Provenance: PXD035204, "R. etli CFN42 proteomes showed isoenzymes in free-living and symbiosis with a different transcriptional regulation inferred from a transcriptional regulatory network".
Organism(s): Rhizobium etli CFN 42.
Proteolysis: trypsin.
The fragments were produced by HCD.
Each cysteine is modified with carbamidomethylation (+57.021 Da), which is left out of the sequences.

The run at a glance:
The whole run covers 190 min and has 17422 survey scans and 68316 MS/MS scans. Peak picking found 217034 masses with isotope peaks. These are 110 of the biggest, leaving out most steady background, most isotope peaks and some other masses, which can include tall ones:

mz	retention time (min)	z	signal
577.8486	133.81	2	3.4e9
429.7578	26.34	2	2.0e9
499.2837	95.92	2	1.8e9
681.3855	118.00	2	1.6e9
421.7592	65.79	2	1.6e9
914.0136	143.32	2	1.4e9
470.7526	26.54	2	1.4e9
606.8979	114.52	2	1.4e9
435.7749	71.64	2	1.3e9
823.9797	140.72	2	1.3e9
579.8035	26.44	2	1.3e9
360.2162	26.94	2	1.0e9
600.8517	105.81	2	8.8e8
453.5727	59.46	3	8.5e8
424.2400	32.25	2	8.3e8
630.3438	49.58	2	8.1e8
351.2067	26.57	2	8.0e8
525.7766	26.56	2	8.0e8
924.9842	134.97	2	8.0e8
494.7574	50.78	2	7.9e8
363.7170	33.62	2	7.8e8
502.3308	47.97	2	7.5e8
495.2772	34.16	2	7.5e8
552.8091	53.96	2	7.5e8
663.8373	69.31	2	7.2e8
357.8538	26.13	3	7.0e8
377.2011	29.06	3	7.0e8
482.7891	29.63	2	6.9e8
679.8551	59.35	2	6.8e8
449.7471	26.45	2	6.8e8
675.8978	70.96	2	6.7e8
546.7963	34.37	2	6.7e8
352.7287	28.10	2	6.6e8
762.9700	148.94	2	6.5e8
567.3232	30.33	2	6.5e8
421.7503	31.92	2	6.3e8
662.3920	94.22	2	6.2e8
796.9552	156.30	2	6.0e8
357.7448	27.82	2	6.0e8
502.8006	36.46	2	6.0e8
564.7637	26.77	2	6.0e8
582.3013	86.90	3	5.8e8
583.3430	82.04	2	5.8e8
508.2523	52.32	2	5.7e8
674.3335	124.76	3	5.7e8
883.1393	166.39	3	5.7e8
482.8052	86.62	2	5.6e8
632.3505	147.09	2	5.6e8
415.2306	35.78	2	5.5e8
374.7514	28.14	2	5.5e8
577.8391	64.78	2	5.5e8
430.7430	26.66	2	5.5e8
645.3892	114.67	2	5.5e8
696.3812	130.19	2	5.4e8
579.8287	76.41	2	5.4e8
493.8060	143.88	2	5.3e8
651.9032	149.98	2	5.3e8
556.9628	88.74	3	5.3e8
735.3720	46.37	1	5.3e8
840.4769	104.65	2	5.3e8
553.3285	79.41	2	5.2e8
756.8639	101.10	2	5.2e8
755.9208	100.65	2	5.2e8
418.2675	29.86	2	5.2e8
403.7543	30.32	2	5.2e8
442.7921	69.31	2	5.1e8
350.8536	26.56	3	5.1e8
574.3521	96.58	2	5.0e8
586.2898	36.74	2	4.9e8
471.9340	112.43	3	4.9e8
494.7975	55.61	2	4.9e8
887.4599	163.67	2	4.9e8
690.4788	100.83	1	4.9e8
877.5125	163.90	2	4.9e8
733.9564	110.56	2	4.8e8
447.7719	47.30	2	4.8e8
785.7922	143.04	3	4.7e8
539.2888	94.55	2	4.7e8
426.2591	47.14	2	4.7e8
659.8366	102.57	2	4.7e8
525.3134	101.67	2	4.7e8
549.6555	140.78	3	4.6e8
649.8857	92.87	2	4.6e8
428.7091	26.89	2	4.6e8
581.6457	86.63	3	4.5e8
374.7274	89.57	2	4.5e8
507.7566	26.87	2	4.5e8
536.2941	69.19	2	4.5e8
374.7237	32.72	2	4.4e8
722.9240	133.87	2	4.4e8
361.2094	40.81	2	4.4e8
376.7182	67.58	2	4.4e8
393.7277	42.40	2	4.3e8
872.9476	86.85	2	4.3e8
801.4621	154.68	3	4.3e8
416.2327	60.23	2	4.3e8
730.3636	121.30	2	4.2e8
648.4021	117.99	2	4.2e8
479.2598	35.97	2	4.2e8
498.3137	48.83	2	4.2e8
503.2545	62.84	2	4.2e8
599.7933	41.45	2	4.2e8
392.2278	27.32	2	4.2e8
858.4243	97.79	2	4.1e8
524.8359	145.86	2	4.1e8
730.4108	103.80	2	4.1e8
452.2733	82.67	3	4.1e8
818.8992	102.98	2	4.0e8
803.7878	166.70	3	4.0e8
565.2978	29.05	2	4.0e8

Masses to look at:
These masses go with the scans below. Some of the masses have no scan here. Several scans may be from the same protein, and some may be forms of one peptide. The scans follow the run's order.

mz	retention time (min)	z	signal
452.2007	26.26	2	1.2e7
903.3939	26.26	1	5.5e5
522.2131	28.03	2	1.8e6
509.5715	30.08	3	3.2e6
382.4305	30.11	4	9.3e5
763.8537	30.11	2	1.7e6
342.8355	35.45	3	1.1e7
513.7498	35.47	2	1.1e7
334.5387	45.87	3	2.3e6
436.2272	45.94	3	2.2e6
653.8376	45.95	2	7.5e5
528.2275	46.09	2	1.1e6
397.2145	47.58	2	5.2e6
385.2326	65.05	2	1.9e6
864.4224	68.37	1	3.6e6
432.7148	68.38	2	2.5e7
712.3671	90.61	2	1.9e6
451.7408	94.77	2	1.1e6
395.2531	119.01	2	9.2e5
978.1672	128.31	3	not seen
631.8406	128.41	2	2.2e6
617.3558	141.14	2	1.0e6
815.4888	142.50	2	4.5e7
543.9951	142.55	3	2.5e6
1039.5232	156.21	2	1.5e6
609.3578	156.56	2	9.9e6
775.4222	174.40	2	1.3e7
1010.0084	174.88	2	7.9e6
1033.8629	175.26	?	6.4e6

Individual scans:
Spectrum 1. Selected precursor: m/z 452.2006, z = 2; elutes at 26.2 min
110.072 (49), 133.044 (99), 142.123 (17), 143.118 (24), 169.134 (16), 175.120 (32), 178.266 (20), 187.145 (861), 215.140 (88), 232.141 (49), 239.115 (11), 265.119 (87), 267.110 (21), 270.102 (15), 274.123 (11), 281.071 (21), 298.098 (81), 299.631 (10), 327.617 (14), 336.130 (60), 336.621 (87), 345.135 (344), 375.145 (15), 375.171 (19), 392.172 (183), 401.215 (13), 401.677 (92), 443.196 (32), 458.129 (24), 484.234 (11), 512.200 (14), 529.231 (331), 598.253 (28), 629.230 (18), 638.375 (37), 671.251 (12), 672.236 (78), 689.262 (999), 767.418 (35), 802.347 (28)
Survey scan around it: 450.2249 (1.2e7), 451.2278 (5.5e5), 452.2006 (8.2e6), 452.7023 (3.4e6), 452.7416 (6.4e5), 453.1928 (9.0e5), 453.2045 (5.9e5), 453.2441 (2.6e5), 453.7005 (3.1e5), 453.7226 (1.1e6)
Explained peaks: 175.120 = y1 +R, 232.141 = y2 +G, 392.172 = y3 +C, 529.231 = y4 +H, 265.119 = y4++, 689.262 = y5 +C, 345.135 = y5++, 802.347 = y6 +I, 401.677 = y6++, 215.140 = b2 +TI, 375.171 = b3 +C, 375.145 = y3-NH3, 512.200 = y4-NH3, 672.236 = y5-NH3, 336.621 = y5-NH3++, 187.145 = a2, 443.196 = precursor-H2O++, 270.102 = internal-CH-CO, 274.123 = internal-IC, 298.098 = internal-CH, 458.129 = internal-CHC, 110.072 = immonium H, 133.044 = immonium C(cam)
Best hit: TICHCGR
Estimated probability: 99%
Other candidates: none found
Source protein: Thymidine kinase (tdk, Q2K5N6)

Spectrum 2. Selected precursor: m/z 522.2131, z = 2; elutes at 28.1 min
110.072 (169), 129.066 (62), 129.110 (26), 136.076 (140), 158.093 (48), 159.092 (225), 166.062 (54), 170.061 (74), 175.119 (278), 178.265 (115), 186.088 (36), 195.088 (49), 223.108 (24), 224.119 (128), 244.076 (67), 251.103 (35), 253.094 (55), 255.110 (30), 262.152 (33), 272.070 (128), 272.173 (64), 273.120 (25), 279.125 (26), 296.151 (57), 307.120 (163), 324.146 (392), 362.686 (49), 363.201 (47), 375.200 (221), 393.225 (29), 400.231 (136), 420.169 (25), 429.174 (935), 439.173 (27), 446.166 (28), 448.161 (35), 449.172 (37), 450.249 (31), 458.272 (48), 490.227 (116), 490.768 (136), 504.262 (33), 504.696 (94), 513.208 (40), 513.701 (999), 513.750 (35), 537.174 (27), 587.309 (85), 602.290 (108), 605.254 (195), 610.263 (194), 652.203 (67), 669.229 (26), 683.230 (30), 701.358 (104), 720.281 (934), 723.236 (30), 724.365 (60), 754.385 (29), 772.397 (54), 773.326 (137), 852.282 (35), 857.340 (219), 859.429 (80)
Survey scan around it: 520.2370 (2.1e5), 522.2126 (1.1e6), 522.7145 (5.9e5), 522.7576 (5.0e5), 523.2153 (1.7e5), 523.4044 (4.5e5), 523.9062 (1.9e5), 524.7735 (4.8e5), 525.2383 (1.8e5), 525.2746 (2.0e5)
Explained peaks: 175.119 = y1 +R, 375.200 = y3 +AE, 490.227 = y4 +D, 605.254 = y5 +D, 720.281 = y6 +D, 857.340 = y7 +H, 429.174 = y7++, 324.146 = b2 +WH, 439.173 = b3 +D, 669.229 = b5 +DD, 158.093 = y1-NH3, 420.169 = y7-H2O++, 296.151 = a2, 513.208 = precursor-H2O++, 513.701 = precursor-NH3++, 253.094 = internal-HD, 110.072 = immonium H, 159.092 = immonium W
Best hit: WHDDDAER
Estimated probability: 99%
Other candidates: none found
Source protein: Hypothetical conserved protein (RHE_CH01994, Q2K8Q7)

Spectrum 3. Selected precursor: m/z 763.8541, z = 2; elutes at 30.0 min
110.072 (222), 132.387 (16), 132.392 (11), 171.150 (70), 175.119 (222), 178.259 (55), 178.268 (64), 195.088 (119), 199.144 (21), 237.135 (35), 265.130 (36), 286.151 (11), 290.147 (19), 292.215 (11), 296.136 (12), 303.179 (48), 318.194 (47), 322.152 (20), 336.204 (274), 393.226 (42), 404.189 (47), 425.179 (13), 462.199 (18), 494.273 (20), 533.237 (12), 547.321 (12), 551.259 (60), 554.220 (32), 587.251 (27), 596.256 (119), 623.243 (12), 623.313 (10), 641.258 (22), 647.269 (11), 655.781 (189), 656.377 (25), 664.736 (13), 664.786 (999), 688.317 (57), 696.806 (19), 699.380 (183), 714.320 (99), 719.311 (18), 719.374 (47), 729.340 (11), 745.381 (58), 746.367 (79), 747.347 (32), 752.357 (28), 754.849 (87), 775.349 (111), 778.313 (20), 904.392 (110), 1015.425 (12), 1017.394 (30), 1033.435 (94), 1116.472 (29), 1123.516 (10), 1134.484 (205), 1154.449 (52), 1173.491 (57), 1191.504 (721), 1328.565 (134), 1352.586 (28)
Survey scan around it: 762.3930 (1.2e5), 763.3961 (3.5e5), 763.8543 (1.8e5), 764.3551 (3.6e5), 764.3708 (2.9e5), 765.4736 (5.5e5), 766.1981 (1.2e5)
Explained peaks: 175.119 = y1 +R, 290.147 = y2 +D, 404.189 = y3 +N, 551.259 = y4 +F, 688.317 = y5 +H, 775.349 = y6 +S, 904.392 = y7 +E, 1033.435 = y8 +E, 1134.484 = y9 +T, 1191.504 = y10 +G, 596.256 = y10++, 1328.565 = y11 +H, 664.786 = y11++, 714.320 = y12++ +V, 199.144 = b2 +VV, 336.204 = b3 +H, 393.226 = b4 +G, 494.273 = b5 +T, 623.313 = b6 +E, 752.357 = b7 +E, 1123.516 = b10 +SHF, 1352.586 = b12 +ND, 1015.425 = y8-H2O, 1116.472 = y9-H2O, 1173.491 = y10-H2O, 587.251 = y10-H2O++, 655.781 = y11-H2O++, 318.194 = b3-H2O, 171.150 = a2, 754.849 = precursor-H2O++, 195.088 = internal-HG, 237.135 = internal-VH, 296.136 = internal-HGT, 425.179 = internal-HGTE, 110.072 = immonium H
Best hit: VVHGTEESHFNDR
Estimated probability: 99%
Other candidates: none found
Source protein: Aminopeptidase protein (RHE_CH01165, Q2KB16)

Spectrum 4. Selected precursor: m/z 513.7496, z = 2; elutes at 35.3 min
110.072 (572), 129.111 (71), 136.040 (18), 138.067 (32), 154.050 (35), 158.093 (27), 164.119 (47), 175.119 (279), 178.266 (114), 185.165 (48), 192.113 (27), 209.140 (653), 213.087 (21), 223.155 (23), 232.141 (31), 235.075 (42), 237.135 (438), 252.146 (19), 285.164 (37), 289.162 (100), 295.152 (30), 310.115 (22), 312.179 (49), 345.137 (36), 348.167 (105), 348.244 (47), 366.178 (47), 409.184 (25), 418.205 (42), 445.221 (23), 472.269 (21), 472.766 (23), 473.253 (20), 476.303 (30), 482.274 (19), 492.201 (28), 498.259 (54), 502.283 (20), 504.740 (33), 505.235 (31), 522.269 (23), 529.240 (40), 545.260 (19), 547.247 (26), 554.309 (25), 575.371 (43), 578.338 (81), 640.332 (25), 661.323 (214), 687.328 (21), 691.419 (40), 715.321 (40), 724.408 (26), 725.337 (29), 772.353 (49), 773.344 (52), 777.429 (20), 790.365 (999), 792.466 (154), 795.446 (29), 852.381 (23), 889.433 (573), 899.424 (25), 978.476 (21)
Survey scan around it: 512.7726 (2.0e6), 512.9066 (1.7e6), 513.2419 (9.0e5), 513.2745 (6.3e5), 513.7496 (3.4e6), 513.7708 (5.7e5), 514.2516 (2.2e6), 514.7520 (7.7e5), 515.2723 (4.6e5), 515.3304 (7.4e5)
Explained peaks: 175.119 = y1 +R, 312.179 = y2 +H, 498.259 = y3 +W, 661.323 = y4 +Y, 790.365 = y5 +E, 889.433 = y6 +V, 445.221 = y6++, 237.135 = b2 +HV, 366.178 = b3 +E, 529.240 = b4 +Y, 715.321 = b5 +W, 852.381 = b6 +H, 158.093 = y1-NH3, 295.152 = y2-NH3, 772.353 = y5-H2O, 773.344 = y5-NH3, 348.167 = b3-H2O, 209.140 = a2, 687.328 = a5, 504.740 = precursor-H2O++, 505.235 = precursor-NH3++, 110.072 = immonium H
Best hit: HVEYWHR
Estimated probability: 99%
Other candidates: none found
Source protein: YciI-related domain-containing protein (NXC12_CH04043, A0AAN1BJ10)

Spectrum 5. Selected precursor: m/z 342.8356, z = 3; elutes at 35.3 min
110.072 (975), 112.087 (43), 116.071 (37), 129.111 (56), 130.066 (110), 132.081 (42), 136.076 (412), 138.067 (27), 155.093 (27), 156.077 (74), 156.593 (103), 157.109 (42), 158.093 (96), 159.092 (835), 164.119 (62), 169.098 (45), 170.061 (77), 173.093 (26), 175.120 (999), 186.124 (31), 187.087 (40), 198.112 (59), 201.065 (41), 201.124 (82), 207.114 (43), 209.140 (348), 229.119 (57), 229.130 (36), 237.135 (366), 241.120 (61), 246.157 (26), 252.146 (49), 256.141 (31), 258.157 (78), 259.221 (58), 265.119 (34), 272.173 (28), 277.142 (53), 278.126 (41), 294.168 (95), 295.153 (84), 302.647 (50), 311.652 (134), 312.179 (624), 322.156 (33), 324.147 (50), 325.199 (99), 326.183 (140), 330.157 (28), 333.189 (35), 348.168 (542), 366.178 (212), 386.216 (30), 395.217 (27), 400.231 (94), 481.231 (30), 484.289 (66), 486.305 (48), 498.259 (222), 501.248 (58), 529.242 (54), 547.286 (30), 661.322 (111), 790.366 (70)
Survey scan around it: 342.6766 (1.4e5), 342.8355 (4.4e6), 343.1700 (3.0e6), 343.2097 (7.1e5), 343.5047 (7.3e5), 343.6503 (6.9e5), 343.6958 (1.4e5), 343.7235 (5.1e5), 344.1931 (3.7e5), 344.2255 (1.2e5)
Same neutral mass as scan 4, in a different charge state and at about the same time. The peaks in common include scan 4's b2, b3, b4, y1, y2, y3, y4 and y5.
Explained peaks: 175.120 = y1 +R, 312.179 = y2 +H, 156.593 = y2++, 498.259 = y3 +W, 661.322 = y4 +Y, 790.366 = y5 +E, 237.135 = b2 +HV, 366.178 = b3 +E, 529.242 = b4 +Y, 157.109 = y1-H2O, 158.093 = y1-NH3, 294.168 = y2-H2O, 295.153 = y2-NH3, 481.231 = y3-NH3, 241.120 = y3-NH3++, 348.168 = b3-H2O, 209.140 = a2, 501.248 = a4, 201.124 = internal-VE-CO, 229.119 = internal-VE, 324.147 = internal-WH, 110.072 = immonium H, 112.087 = immonium R-NH3, 136.076 = immonium Y, 159.092 = immonium W
Best hit: HVEYWHR
Estimated probability: 99%
Other candidates: none found
Source protein: YciI-related domain-containing protein (NXC12_CH04043, A0AAN1BJ10)

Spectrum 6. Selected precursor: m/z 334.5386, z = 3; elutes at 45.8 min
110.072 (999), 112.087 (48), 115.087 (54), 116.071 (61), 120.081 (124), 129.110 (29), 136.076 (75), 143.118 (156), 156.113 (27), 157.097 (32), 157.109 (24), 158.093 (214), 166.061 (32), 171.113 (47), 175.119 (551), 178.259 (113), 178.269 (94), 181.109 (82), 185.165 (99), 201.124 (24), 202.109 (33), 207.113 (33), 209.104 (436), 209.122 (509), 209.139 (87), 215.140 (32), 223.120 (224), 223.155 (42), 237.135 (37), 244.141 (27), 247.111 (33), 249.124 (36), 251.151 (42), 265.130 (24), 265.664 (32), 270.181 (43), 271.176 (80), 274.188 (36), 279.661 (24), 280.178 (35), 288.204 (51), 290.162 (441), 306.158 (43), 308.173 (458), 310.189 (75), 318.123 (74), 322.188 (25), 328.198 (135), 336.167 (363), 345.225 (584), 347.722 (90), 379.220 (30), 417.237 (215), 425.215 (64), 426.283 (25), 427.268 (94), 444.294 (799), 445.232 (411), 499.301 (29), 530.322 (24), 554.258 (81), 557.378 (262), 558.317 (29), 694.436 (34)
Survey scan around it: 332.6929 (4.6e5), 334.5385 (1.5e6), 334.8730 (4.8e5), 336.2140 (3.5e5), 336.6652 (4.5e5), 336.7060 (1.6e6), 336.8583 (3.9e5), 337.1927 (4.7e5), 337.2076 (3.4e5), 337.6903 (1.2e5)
Explained peaks: 175.119 = y1 +R, 288.204 = y2 +L, 345.225 = y3 +G, 444.294 = y4 +V, 557.378 = y5 +L, 694.436 = y6 +H, 347.722 = y6++, 209.104 = b2 +HA, 308.173 = b3 +V, 445.232 = b4 +H, 223.120 = b4++, 558.317 = b5 +L, 279.661 = b5++, 157.109 = y1-H2O, 158.093 = y1-NH3, 271.176 = y2-NH3, 328.198 = y3-NH3, 426.283 = y4-H2O, 427.268 = y4-NH3, 290.162 = b3-H2O, 181.109 = a2, 280.178 = a3, 417.237 = a4, 530.322 = a5, 143.118 = internal-AV-CO, 157.097 = internal-VG, 171.113 = internal-AV, 209.139 = internal-VH-CO, 223.155 = internal-HL-CO, 237.135 = internal-VH, 251.151 = internal-HL, 270.181 = internal-LVG, 110.072 = immonium H, 112.087 = immonium R-NH3
Best hit: HAVHLVGLR
Estimated probability: 99%
Other candidates: none found
Source protein: Hypothetical conserved protein (RHE_CH01994, Q2K8Q7)

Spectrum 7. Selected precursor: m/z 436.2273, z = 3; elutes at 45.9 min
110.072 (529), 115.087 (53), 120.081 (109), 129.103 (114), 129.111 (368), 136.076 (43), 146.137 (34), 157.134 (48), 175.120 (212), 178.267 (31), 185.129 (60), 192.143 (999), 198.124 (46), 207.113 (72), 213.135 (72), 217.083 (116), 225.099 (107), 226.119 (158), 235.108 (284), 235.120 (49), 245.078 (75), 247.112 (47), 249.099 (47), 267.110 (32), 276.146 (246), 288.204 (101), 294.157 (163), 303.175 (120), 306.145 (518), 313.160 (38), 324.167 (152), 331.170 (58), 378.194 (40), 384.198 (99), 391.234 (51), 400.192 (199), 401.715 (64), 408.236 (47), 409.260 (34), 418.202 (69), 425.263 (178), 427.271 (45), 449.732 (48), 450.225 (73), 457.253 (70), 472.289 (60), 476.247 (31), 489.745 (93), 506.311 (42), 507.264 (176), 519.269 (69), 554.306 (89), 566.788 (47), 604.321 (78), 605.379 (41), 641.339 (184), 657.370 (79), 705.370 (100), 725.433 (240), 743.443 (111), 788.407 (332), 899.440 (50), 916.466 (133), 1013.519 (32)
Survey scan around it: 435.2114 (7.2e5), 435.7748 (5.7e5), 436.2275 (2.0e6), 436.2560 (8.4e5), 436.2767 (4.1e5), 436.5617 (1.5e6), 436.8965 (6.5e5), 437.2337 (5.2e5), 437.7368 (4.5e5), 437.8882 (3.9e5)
Explained peaks: 175.120 = y1 +R, 288.204 = y2 +L, 425.263 = y3 +H, 213.135 = y3++, 554.306 = y4 +E, 641.339 = y5 +S, 788.407 = y6 +F, 916.466 = y7 +Q, 1013.519 = y8 +P, 507.264 = y8++, 384.198 = y9+++ +H, 294.157 = b3 +GVH, 519.269 = b5 +PQ, 408.236 = y3-NH3, 899.440 = y7-NH3, 449.732 = y7-H2O++, 450.225 = y7-NH3++, 276.146 = b3-H2O, 129.103 = a2, 110.072 = immonium H, 120.081 = immonium F
Best hit: GVHPQFSEHLR
Estimated probability: 99%
Other candidates: none found
Source protein: Hypothetical conserved protein (RHE_CH01994, Q2K8Q7)

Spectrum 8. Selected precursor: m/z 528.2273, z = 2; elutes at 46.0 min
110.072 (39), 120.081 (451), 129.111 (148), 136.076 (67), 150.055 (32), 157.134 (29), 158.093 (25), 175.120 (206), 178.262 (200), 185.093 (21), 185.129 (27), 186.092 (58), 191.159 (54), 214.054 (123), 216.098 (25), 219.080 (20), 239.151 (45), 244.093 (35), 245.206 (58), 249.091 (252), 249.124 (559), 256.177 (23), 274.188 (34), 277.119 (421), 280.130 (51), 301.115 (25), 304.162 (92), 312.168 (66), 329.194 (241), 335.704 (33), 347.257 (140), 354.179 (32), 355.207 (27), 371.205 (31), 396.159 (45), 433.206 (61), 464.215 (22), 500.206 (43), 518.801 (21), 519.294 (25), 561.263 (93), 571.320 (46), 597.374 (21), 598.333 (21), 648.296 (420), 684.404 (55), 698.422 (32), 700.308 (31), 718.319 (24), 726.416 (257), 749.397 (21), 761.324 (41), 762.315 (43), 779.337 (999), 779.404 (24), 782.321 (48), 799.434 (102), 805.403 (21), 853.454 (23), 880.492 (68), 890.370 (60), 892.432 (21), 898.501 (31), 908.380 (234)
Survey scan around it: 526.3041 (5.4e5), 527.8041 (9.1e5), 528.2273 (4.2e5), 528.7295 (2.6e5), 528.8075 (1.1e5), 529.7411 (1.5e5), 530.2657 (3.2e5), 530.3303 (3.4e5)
Explained peaks: 175.120 = y1 +R, 304.162 = y2 +E, 433.206 = y3 +E, 561.263 = y4 +Q, 648.296 = y5 +S, 779.337 = y6 +M, 908.380 = y7 +E, 277.119 = b2 +FE, 158.093 = y1-NH3, 761.324 = y6-H2O, 762.315 = y6-NH3, 890.370 = y7-H2O, 249.124 = a2, 216.098 = internal-SQ, 219.080 = internal-MS, 120.081 = immonium F
Best hit: FEMSQEER
Estimated probability: 99%
Other candidates: none found
Source protein: Hypothetical conserved protein (RHE_CH01994, Q2K8Q7)

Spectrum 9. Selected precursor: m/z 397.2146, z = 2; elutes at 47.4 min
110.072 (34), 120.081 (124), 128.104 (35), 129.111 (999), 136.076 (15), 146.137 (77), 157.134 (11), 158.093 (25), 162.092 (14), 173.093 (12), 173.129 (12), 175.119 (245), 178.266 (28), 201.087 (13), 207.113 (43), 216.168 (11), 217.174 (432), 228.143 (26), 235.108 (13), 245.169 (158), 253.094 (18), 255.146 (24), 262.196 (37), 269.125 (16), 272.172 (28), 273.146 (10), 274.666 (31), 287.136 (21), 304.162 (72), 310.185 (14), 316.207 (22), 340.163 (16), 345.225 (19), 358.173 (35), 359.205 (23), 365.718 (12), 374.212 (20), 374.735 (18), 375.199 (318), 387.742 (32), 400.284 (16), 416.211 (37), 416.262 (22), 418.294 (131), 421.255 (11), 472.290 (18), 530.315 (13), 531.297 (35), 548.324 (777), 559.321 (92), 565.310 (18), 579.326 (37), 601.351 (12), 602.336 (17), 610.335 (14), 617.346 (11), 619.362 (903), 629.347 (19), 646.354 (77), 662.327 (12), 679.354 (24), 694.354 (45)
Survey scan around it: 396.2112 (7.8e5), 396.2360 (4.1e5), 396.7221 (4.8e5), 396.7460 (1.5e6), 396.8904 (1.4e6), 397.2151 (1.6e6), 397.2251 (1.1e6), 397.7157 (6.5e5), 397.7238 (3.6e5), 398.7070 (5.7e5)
Explained peaks: 175.119 = y1 +R, 272.172 = y2 +P, 359.205 = y3 +S, 472.290 = y4 +L, 559.321 = y5 +S, 646.354 = y6 +S, 235.108 = b2 +FS, 158.093 = y1-NH3, 255.146 = y2-NH3, 207.113 = a2, 120.081 = immonium F
Best hit: FSSLSPR
Estimated probability: 90%
Other candidates: none found
Source protein: Hypothetical conserved protein (RHE_CH03437, Q2K4P2)

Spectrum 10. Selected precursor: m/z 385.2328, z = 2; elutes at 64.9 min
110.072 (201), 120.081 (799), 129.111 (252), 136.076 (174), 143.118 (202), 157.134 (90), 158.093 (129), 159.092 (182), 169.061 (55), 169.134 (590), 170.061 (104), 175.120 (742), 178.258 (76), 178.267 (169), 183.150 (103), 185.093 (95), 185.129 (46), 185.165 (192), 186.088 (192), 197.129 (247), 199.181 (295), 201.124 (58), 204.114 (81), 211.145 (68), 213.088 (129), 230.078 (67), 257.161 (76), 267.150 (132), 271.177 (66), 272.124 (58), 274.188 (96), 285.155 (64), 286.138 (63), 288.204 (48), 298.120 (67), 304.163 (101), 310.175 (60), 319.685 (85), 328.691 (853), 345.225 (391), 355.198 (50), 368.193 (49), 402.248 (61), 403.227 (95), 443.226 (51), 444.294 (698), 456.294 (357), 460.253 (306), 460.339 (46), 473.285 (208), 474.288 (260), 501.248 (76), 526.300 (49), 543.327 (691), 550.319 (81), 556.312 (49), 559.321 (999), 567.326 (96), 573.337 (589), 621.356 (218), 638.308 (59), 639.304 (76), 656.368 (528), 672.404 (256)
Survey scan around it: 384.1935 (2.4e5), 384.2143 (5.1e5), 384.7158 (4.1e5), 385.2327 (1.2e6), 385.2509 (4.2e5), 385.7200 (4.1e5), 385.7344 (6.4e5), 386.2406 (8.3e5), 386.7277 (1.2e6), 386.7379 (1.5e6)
Explained peaks: 175.120 = y1 +R, 274.188 = y2 +V, 444.294 = y4 +GI, 559.321 = y5 +D, 656.368 = y6 +P, 328.691 = y6++, 211.145 = b2 +LP, 158.093 = y1-NH3, 257.161 = y2-NH3, 319.685 = y6-H2O++, 183.150 = a2
Best hit: LPDGIVR
Estimated probability: 85%
Other candidates: other, 15%
Source protein: Hypothetical conserved protein (RHE_CH01994, Q2K8Q7)

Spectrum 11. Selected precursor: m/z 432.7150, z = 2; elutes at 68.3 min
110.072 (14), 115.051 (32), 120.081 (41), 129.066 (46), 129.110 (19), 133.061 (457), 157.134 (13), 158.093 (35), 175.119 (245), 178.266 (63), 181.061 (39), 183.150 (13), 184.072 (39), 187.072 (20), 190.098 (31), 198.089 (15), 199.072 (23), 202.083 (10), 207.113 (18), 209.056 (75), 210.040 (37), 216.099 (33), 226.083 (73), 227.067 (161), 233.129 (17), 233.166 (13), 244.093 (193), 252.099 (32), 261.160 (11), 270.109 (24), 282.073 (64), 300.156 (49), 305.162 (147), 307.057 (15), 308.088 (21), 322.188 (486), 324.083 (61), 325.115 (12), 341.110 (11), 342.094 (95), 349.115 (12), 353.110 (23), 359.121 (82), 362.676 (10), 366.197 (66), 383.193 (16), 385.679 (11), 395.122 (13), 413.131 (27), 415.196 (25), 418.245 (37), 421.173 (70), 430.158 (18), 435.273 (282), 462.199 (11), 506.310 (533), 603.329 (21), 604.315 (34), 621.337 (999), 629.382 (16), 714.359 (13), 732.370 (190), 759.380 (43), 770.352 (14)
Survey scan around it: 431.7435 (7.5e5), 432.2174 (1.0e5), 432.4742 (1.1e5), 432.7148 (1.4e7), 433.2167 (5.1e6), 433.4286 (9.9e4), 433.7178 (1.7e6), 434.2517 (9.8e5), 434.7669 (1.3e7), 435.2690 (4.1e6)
Explained peaks: 175.119 = y1 +R, 322.188 = y2 +F, 435.273 = y3 +I, 506.310 = y4 +A, 621.337 = y5 +D, 244.093 = b2 +DQ, 359.121 = b3 +D, 430.158 = b4 +A, 158.093 = y1-NH3, 305.162 = y2-NH3, 418.245 = y3-NH3, 603.329 = y5-H2O, 604.315 = y5-NH3, 732.370 = y6-NH3, 366.197 = y6-H2O++, 226.083 = b2-H2O, 227.067 = b2-NH3, 341.110 = b3-H2O, 342.094 = b3-NH3, 413.131 = b4-NH3, 216.099 = a2, 187.072 = internal-DA, 233.166 = internal-IF-CO, 261.160 = internal-IF, 300.156 = internal-DAI, 120.081 = immonium F
Best hit: DQDAIFR
Estimated probability: 99%
Other candidates: none found
Source protein: Hypothetical conserved protein (RHE_CH00980, Q2KBJ5)

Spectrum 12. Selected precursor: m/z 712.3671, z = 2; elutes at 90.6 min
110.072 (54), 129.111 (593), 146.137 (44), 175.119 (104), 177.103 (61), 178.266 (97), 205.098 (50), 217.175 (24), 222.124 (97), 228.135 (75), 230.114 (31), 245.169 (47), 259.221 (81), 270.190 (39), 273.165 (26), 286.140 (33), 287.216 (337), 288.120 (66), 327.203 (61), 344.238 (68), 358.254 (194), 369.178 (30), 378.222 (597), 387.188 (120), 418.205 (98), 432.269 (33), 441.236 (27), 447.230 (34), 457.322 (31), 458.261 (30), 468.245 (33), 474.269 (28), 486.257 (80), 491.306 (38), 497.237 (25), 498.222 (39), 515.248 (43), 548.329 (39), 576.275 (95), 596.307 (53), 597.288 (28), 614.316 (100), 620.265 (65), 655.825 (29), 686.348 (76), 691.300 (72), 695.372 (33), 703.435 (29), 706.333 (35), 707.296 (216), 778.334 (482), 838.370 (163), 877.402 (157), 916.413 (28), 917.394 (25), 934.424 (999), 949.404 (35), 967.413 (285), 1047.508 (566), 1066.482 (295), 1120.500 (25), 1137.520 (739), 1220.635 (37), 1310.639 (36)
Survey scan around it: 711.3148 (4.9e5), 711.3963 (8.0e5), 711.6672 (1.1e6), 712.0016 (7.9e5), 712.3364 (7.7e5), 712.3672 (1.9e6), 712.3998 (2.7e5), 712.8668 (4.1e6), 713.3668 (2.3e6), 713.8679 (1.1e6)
Explained peaks: no ion series assigned
Best hit: no reliable match

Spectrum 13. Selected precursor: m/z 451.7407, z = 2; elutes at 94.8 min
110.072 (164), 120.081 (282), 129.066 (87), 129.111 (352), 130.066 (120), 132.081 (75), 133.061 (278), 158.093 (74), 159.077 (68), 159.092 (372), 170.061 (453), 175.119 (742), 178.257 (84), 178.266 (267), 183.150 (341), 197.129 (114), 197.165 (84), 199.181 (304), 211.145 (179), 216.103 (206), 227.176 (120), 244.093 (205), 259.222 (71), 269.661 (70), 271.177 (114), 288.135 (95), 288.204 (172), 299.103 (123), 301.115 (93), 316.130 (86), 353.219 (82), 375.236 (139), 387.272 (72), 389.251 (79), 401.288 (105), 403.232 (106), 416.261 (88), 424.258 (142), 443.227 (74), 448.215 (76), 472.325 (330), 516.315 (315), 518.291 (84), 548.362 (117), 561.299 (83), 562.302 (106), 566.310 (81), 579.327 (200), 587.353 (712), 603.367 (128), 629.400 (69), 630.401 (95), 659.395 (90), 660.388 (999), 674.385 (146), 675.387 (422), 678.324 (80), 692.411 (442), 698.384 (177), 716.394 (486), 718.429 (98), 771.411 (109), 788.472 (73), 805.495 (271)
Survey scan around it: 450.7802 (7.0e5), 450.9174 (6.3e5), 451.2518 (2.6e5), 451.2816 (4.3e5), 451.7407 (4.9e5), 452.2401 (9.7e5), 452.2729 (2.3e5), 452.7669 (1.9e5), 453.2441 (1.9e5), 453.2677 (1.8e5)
Explained peaks: 175.119 = y1 +R, 403.232 = y3 +LD, 516.315 = y4 +L, 587.353 = y5 +A, 716.394 = y6 +E, 316.130 = b2 +WE, 158.093 = y1-NH3, 698.384 = y6-H2O, 288.135 = a2, 443.227 = precursor-NH3++, 159.092 = immonium W
Best hit: WEALLDR
Estimated probability: 95%
Other candidates: none found
Source protein: Hypothetical conserved protein (RHE_CH01994, Q2K8Q7)
Another precursor seems to contribute: DQGMAILR, charge 2, m/z 452.24; its peaks: 244.093 = b2, 288.204 = y2, 301.115 = b3, 401.288 = y3, 472.325 = y4, 603.367 = y5, 660.388 = y6

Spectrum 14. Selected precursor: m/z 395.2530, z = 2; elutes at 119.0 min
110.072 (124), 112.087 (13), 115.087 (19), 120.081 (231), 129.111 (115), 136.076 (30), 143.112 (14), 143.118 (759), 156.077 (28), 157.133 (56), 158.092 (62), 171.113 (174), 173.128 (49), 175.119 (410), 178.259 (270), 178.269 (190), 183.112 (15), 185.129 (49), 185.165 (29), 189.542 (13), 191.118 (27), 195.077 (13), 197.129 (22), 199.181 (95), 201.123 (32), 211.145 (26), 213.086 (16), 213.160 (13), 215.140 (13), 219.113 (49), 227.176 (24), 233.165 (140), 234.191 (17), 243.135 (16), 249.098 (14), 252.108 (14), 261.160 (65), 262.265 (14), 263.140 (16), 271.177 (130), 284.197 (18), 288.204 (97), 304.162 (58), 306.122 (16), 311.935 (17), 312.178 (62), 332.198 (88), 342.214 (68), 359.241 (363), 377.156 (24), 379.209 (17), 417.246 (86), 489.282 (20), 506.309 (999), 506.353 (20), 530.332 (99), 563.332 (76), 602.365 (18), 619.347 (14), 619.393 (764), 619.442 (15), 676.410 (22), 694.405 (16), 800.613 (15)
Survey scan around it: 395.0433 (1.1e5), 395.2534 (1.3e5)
Explained peaks: 175.119 = y1 +R, 288.204 = y2 +L, 359.241 = y3 +A, 506.309 = y4 +F, 619.393 = y5 +I, 171.113 = b2 +GI, 284.197 = b3 +I, 158.092 = y1-NH3, 271.177 = y2-NH3, 342.214 = y3-NH3, 489.282 = y4-NH3, 602.365 = y5-NH3, 143.118 = a2, 157.133 = internal-AL-CO, 185.129 = internal-AL, 191.118 = internal-FA-CO, 199.181 = internal-II-CO, 219.113 = internal-FA, 227.176 = internal-II, 233.165 = internal-IF-CO, 261.160 = internal-IF, 332.198 = internal-IFA, 112.087 = immonium R-NH3, 120.081 = immonium F
Best hit: GIIFALR
Estimated probability: 98%
Other candidates: none found
Source protein: Hypothetical conserved protein (RHE_CH01994, Q2K8Q7)

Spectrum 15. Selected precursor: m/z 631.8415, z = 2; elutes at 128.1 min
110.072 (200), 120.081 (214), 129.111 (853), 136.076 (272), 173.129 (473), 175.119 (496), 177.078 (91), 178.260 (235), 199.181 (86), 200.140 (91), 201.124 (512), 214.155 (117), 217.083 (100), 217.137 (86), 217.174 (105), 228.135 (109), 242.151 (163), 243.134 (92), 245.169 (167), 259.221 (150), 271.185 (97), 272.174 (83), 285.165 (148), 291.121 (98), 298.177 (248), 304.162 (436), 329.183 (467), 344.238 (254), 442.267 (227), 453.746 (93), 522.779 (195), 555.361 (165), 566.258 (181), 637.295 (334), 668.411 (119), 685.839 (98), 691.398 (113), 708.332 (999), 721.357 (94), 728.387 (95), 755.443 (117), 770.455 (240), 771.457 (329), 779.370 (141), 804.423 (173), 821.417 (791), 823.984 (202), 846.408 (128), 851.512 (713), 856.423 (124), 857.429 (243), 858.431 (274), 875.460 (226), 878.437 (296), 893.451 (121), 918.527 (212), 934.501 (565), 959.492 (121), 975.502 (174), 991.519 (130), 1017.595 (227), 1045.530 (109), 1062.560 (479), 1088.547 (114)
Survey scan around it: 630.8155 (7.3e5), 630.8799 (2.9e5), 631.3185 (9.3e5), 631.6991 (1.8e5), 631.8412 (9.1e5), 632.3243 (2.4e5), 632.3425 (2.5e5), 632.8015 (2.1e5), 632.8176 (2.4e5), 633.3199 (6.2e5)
Explained peaks: 175.119 = y1 +R, 304.162 = y2 +E, 566.258 = y4 +FD, 637.295 = y5 +A, 708.332 = y6 +A, 821.417 = y7 +I, 934.501 = y8 +L, 1062.560 = y9 +Q, 201.124 = b2 +TV, 329.183 = b3 +Q, 442.267 = b4 +L, 1045.530 = y9-NH3, 522.779 = y9-H2O++, 173.129 = a2, 200.140 = internal-VQ-CO, 214.155 = internal-QL-CO, 228.135 = internal-VQ, 242.151 = internal-QL, 120.081 = immonium F
Best hit: TVQLIAAFDER
Estimated probability: 99%
Other candidates: none found
Source protein: Thymidine kinase (tdk, Q2K5N6)

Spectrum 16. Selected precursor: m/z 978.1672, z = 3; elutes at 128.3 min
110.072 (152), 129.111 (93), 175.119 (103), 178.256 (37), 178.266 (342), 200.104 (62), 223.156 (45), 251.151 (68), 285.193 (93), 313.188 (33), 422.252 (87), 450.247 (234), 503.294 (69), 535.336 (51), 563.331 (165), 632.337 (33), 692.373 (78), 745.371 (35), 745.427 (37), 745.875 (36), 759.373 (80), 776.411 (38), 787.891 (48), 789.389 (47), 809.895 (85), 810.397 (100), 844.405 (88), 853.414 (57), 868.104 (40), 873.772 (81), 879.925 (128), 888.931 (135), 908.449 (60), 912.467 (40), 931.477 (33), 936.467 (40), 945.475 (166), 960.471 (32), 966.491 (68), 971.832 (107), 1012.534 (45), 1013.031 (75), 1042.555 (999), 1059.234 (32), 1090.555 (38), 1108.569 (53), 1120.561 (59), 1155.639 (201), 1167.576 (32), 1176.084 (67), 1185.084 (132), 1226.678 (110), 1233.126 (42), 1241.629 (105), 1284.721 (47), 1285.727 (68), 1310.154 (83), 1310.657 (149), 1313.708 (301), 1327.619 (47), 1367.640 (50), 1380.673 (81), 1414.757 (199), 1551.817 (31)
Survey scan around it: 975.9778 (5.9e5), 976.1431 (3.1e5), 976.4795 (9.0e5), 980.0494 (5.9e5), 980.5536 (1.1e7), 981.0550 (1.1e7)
Explained peaks: 175.119 = y1 +R, 503.294 = y4 +QSI, 632.337 = y5 +E, 745.427 = y6 +I, 1042.555 = y9 +PAE, 1155.639 = y10 +L, 1226.678 = y11 +A, 1313.708 = y12 +S, 1414.757 = y13 +T, 1551.817 = y14 +H, 776.411 = y14++, 912.467 = y17++ +TGN, 1012.534 = y19++ +TV, 1120.561 = y21++ +TD, 1185.084 = y22++ +E, 1241.629 = y23++ +I, 1310.154 = y24++ +H, 200.104 = b3 +AAG, 313.188 = b4 +I, 450.247 = b5 +H, 563.331 = b6 +I, 692.373 = b7 +E, 908.449 = b9 +TD, 1108.569 = b11 +TV, 1380.673 = b14 +TGN, 759.373 = b15++ +H, 809.895 = b16++ +T, 853.414 = b17++ +S, 888.931 = b18++ +A, 945.475 = b19++ +L, 1176.084 = y22-H2O++, 1090.555 = b11-H2O, 844.405 = b17-H2O++, 879.925 = b18-H2O++, 936.467 = b19-H2O++, 285.193 = a4, 422.252 = a5, 535.336 = a6, 971.832 = precursor-H2O+++, 223.156 = internal-IH-CO, 251.151 = internal-IH, 110.072 = immonium H, 810.397 = b16++ iso1, 1013.031 = y19++ iso1, 1310.657 = y24++ iso1
Best hit: AAGIHIETDTVTGNHTSALPAEIEQSIR at M+1
Estimated probability: 99%
Other candidates: none found
Source protein: Aminopeptidase protein (RHE_CH01165, Q2KB16)

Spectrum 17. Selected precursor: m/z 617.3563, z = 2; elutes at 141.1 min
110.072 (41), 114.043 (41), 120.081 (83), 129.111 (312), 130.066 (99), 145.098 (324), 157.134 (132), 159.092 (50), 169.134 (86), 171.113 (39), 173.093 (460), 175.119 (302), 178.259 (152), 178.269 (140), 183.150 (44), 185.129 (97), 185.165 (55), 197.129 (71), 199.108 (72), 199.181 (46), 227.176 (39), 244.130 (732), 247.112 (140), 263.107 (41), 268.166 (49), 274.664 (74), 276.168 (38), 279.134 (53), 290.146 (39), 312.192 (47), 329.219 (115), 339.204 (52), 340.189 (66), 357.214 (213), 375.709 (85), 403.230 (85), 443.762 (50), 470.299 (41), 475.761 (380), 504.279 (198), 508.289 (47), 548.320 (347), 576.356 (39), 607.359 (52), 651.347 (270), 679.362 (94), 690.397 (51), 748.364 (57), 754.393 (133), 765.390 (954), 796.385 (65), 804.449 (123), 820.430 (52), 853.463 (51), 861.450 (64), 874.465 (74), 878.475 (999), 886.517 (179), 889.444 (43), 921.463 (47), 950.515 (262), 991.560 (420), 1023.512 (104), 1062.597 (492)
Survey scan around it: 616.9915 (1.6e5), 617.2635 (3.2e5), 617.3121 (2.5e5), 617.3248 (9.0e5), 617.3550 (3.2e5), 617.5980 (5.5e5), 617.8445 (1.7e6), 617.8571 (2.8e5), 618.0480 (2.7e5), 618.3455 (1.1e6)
Explained peaks: 175.119 = y1 +R, 508.289 = y4 +YGL, 607.359 = y5 +V, 754.393 = y6 +M[+15.9949], 853.463 = y7 +V, 950.515 = y8 +P, 475.761 = y8++, 171.113 = b2 +LG, 690.397 = y6-CH4SO, 886.517 = y8-CH4SO, 443.762 = y8-CH4SO++
Best hit: LGIPVM[+15.9949]VYGLR
Estimated probability: 90%
Other candidates: none found
Source protein: Thymidine kinase (tdk, Q2K5N6)
Another precursor seems to contribute: TAALLNFTLDR, charge 2, m/z 617.84; its peaks: 173.093 = b2, 244.130 = b3, 290.146 = y2, 357.214 = b4, 403.230 = y3, 470.299 = b5, 504.279 = y4, 651.347 = y5, 765.390 = y6, 878.475 = y7, 991.560 = y8, 1062.597 = y9

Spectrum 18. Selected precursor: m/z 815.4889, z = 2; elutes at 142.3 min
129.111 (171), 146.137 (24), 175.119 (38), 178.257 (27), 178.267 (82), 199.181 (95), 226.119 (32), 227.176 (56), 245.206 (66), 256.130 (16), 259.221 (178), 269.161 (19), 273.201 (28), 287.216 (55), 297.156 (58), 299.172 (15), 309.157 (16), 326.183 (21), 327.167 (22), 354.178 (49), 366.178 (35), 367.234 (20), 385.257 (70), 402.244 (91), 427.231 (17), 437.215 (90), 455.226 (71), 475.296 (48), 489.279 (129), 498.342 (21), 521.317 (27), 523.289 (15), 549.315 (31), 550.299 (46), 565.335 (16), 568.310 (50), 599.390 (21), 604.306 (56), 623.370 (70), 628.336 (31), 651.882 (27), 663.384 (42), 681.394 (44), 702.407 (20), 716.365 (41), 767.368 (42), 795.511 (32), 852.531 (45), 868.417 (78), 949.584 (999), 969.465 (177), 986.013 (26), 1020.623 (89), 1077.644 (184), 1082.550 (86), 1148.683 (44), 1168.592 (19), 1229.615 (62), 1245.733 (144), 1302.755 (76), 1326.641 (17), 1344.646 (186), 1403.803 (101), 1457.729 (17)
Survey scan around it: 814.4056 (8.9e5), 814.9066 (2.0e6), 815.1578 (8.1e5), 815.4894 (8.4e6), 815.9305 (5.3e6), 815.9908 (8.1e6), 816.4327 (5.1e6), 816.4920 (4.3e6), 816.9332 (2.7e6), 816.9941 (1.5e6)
Explained peaks: 175.119 = y1 +R, 385.257 = y3 +PI, 498.342 = y4 +L, 599.390 = y5 +T, 795.511 = y7 +PV, 852.531 = y8 +G, 949.584 = y9 +P, 475.296 = y9++, 1020.623 = y10 +A, 1077.644 = y11 +G, 1148.683 = y12 +A, 623.370 = y13++ +P, 1302.755 = y14 +G, 651.882 = y14++, 1403.803 = y15 +T, 702.407 = y15++, 227.176 = b2 +LI, 681.394 = b8, 1245.733 = b14, 367.234 = b4-H2O, 663.384 = b8-H2O, 199.181 = a2, 226.119 = internal-GPA, 256.130 = internal-TGP, 297.156 = internal-PAGA, 327.167 = internal-TGPA, 565.335 = internal-PGPVTL
Best hit: LITGPAGAPGPVTLPIR
Estimated probability: 99%
Other candidates: none found
Source protein: Hypothetical conserved protein (RHE_CH00980, Q2KBJ5)

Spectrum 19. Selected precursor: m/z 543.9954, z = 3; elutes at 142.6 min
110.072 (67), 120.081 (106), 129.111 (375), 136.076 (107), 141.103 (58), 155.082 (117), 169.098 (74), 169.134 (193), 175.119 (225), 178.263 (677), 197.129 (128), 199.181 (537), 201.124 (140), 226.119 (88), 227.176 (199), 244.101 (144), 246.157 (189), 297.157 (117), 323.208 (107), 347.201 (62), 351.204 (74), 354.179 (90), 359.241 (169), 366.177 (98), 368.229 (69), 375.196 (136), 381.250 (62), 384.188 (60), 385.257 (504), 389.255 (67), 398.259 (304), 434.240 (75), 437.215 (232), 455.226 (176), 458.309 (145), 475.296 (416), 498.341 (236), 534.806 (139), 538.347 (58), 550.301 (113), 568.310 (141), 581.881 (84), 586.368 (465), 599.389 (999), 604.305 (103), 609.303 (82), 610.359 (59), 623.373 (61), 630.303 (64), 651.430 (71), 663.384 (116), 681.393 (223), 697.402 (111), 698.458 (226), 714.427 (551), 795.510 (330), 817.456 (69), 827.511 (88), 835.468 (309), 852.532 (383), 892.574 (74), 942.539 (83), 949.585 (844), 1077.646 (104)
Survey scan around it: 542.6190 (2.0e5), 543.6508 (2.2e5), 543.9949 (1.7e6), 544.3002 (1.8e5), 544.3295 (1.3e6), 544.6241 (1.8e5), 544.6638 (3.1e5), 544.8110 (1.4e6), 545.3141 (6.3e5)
Same neutral mass as scan 18, in a different charge state and at about the same time. The peaks in common include that scan's y4, y5, y7, y8, y9, y9++, y11 and y13++.
Explained peaks: 175.119 = y1 +R, 385.257 = y3 +PI, 498.341 = y4 +L, 599.389 = y5 +T, 698.458 = y6 +V, 795.510 = y7 +P, 398.259 = y7++, 852.532 = y8 +G, 949.585 = y9 +P, 475.296 = y9++, 1077.646 = y11 +GA, 623.373 = y13++ +PA, 227.176 = b2 +LI, 610.359 = b7, 681.393 = b8 +A, 835.468 = b10 +PG, 368.229 = y3-NH3, 389.255 = y7-H2O++, 663.384 = b8-H2O, 817.456 = b10-H2O, 199.181 = a2, 141.103 = internal-PA-CO, 155.082 = internal-GP, 169.098 = internal-PA, 169.134 = internal-PV-CO, 197.129 = internal-PV, 201.124 = internal-VT, 226.119 = internal-GPA, 297.157 = internal-PAGA, 351.204 = internal-PGPV
Best hit: LITGPAGAPGPVTLPIR
Estimated probability: 99%
Other candidates: none found
Source protein: Hypothetical conserved protein (RHE_CH00980, Q2KBJ5)

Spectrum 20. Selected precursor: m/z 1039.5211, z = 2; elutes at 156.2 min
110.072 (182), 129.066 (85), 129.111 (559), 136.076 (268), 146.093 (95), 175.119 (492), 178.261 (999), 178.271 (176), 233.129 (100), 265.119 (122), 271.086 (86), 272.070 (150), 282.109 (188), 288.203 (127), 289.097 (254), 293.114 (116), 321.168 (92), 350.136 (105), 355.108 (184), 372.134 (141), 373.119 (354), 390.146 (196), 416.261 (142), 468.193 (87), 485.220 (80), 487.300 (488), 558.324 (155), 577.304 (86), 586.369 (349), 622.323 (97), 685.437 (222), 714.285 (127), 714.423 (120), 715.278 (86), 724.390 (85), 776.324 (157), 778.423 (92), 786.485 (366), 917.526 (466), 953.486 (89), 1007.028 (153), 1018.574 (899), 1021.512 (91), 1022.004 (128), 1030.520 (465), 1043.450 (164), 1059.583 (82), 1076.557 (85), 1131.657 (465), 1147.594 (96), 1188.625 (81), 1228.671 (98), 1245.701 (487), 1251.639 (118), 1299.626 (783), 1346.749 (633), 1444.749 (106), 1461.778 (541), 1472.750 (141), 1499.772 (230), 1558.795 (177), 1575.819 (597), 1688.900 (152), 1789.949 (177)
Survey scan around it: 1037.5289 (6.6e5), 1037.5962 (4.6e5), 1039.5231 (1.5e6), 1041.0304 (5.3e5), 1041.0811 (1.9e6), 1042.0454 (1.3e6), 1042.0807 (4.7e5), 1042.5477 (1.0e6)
Explained peaks: 175.119 = y1 +R, 288.203 = y2 +L, 416.261 = y3 +Q, 487.300 = y4 +A, 586.369 = y5 +V, 685.437 = y6 +V, 786.485 = y7 +T, 917.526 = y8 +M, 1018.574 = y9 +T, 1131.657 = y10 +L, 1245.701 = y11 +N, 1346.749 = y12 +T, 1461.778 = y13 +D, 1575.819 = y14 +N, 1688.900 = y15 +L, 1789.949 = y16 +T, 289.097 = b2 +QC, 390.146 = b3 +T, 1228.671 = y11-NH3, 1444.749 = y13-NH3, 1558.795 = y14-NH3, 271.086 = b2-H2O, 272.070 = b2-NH3, 372.134 = b3-H2O, 373.119 = b3-NH3, 485.220 = b4-H2O, 714.285 = b6-H2O, 715.278 = b6-NH3, 1043.450 = b9-NH3, 1030.520 = precursor-H2O++
Best hit: QCTLNDTNLTMTVVAQLR
Estimated probability: 99%
Other candidates: none found
Source protein: Hypothetical conserved protein (RHE_CH00980, Q2KBJ5)

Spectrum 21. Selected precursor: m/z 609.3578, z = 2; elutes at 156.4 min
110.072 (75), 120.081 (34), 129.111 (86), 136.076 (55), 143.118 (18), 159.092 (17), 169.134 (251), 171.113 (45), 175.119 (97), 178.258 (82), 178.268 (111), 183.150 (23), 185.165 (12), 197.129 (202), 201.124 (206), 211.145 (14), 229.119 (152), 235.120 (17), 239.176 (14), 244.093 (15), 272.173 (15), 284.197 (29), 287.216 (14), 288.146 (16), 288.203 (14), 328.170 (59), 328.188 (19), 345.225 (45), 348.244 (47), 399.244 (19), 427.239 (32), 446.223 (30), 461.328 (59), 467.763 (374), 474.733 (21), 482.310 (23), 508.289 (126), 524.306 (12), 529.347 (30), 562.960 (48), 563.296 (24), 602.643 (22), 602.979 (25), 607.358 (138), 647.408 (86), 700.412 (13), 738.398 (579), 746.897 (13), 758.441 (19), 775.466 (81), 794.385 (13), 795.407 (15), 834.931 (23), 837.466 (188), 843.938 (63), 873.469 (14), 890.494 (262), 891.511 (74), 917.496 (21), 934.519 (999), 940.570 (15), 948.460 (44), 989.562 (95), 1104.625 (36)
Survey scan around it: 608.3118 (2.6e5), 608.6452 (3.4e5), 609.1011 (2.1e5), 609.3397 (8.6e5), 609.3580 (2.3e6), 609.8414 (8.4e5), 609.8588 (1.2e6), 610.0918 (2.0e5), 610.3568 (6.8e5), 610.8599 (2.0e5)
Compared with scan 17, the neutral mass is about 16.00 Da lighter. The peaks in common include that scan's b2, y1, y4 and y5. Shifted by that mass, divided by the ion's charge: scan 17's y6 to 738.398, y7 to 837.466, y8 to 934.519, y8++ to 467.763.
Explained peaks: 175.119 = y1 +R, 288.203 = y2 +L, 345.225 = y3 +G, 508.289 = y4 +Y, 607.358 = y5 +V, 738.398 = y6 +M, 837.466 = y7 +V, 934.519 = y8 +P, 467.763 = y8++, 524.306 = y9++ +I, 1104.625 = y10 +G, 171.113 = b2 +LG, 284.197 = b3 +I, 917.496 = y8-NH3, 143.118 = a2, 169.134 = internal-PV-CO, 183.150 = internal-IP-CO, 197.129 = internal-PV, 211.145 = internal-IP, 328.170 = internal-PVM, 427.239 = internal-PVMV, 136.076 = immonium Y
Best hit: LGIPVMVYGLR
Estimated probability: 99%
Other candidates: none found
Source protein: Thymidine kinase (tdk, Q2K5N6)

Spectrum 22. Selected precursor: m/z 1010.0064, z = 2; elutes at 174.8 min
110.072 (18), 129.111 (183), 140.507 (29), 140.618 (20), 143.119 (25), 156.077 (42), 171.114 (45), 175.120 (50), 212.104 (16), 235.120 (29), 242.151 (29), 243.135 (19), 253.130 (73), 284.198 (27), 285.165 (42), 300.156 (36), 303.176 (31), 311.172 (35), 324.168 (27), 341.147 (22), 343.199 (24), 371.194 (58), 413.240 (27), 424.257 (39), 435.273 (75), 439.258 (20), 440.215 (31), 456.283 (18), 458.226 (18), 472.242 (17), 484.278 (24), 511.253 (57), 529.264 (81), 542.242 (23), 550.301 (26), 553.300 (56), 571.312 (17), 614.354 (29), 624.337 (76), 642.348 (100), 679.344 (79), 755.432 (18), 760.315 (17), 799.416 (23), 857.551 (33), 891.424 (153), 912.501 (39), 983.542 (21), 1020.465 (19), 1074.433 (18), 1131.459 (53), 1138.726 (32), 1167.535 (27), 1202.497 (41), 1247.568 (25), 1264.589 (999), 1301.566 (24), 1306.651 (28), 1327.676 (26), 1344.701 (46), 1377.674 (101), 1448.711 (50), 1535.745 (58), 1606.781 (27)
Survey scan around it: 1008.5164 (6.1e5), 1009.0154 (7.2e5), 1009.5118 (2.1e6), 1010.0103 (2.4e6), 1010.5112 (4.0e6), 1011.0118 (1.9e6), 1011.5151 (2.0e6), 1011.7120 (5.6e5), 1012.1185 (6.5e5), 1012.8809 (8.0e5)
Explained peaks: 175.120 = y1 +R, 435.273 = y3 +LF, 550.301 = y4 +D, 679.344 = y5 +E, 891.424 = y7 +PD, 1020.465 = y8 +E, 1167.535 = y9 +F, 1264.589 = y10 +P, 1377.674 = y11 +I, 1448.711 = y12 +A, 1535.745 = y13 +S, 1606.781 = y14 +A, 171.114 = b2 +IG, 284.198 = b3 +L, 413.240 = b4 +E, 484.278 = b5 +A, 571.312 = b6 +S, 642.348 = b7 +A, 755.432 = b8 +I, 1247.568 = y10-NH3, 553.300 = b6-H2O, 624.337 = b7-H2O, 143.119 = a2, 456.283 = a5, 614.354 = a7, 243.135 = internal-LE, 300.156 = internal-GLE, 343.199 = internal-ASAI, 371.194 = internal-GLEA
Best hit: IGLEASAIPFEPDEDLFR
Estimated probability: 99%
Other candidates: none found
Source protein: Thymidine kinase (tdk, Q2K5N6)

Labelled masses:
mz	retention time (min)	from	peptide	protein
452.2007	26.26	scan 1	TICHCGR	tdk
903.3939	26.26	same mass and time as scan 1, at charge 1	TICHCGR	tdk
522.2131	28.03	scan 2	WHDDDAER	Hypothetical conserved protein (Q2K8Q7)
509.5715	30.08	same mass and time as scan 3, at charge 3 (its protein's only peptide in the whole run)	VVHGTEESHFNDR	Aminopeptidase protein (Q2KB16) (rests on one peptide)
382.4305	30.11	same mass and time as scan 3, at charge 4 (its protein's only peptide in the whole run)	VVHGTEESHFNDR	Aminopeptidase protein (Q2KB16) (rests on one peptide)
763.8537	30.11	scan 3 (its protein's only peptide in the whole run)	VVHGTEESHFNDR	Aminopeptidase protein (Q2KB16) (rests on one peptide)
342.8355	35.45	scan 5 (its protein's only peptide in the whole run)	HVEYWHR	YciI-related domain-containing protein (A0AAN1BJ10) (rests on one peptide)
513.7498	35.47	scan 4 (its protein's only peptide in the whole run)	HVEYWHR	YciI-related domain-containing protein (A0AAN1BJ10) (rests on one peptide)
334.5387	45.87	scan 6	HAVHLVGLR	Hypothetical conserved protein (Q2K8Q7)
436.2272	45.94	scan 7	GVHPQFSEHLR	Hypothetical conserved protein (Q2K8Q7)
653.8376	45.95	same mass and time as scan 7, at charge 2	GVHPQFSEHLR	Hypothetical conserved protein (Q2K8Q7)
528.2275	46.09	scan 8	FEMSQEER	Hypothetical conserved protein (Q2K8Q7)
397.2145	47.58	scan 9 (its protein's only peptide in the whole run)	FSSLSPR	Hypothetical conserved protein (Q2K4P2) (rests on one peptide)
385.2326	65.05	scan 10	LPDGIVR	Hypothetical conserved protein (Q2K8Q7)
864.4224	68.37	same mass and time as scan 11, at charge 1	DQDAIFR	Hypothetical conserved protein (Q2KBJ5)
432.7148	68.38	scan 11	DQDAIFR	Hypothetical conserved protein (Q2KBJ5)
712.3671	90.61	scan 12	unknown	-
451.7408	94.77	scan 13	WEALLDR	Hypothetical conserved protein (Q2K8Q7)
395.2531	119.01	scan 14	GIIFALR	Hypothetical conserved protein (Q2K8Q7)
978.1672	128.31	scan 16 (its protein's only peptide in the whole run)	AAGIHIETDTVTGNHTSALPAEIEQSIR at M+1	Aminopeptidase protein (Q2KB16) (rests on one peptide)
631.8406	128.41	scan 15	TVQLIAAFDER	tdk
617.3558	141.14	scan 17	LGIPVM[+15.9949]VYGLR	tdk
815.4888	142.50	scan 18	LITGPAGAPGPVTLPIR	Hypothetical conserved protein (Q2KBJ5)
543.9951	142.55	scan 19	LITGPAGAPGPVTLPIR	Hypothetical conserved protein (Q2KBJ5)
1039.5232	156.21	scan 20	QCTLNDTNLTMTVVAQLR	Hypothetical conserved protein (Q2KBJ5)
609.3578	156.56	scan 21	LGIPVMVYGLR	tdk
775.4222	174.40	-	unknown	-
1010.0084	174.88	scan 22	IGLEASAIPFEPDEDLFR	tdk
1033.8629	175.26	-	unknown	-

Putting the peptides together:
- Scans 1, 15, 17, 21 and 22: 4 peptides of Thymidine kinase (tdk, Q2K5N6). These scans cover residues 33-43, 53-70, 108-118 and 144-150 of its 200 residues.
- Scans 2, 6, 7, 8, 10, 13 and 14: 7 peptides of Hypothetical conserved protein (RHE_CH01994, Q2K8Q7). These scans cover residues 431-438, 445-455, 481-487, 686-692, 861-867, 951-959 and 1227-1234 of its 1238 residues.
- Scans 3 and 16: 2 peptides of Aminopeptidase protein (RHE_CH01165, Q2KB16). These scans cover residues 251-263 and 273-300 of its 307 residues.
- Scans 11, 18, 19 and 20: 3 peptides of Hypothetical conserved protein (RHE_CH00980, Q2KBJ5). These scans cover residues 85-91 and 116-150 of its 214 residues.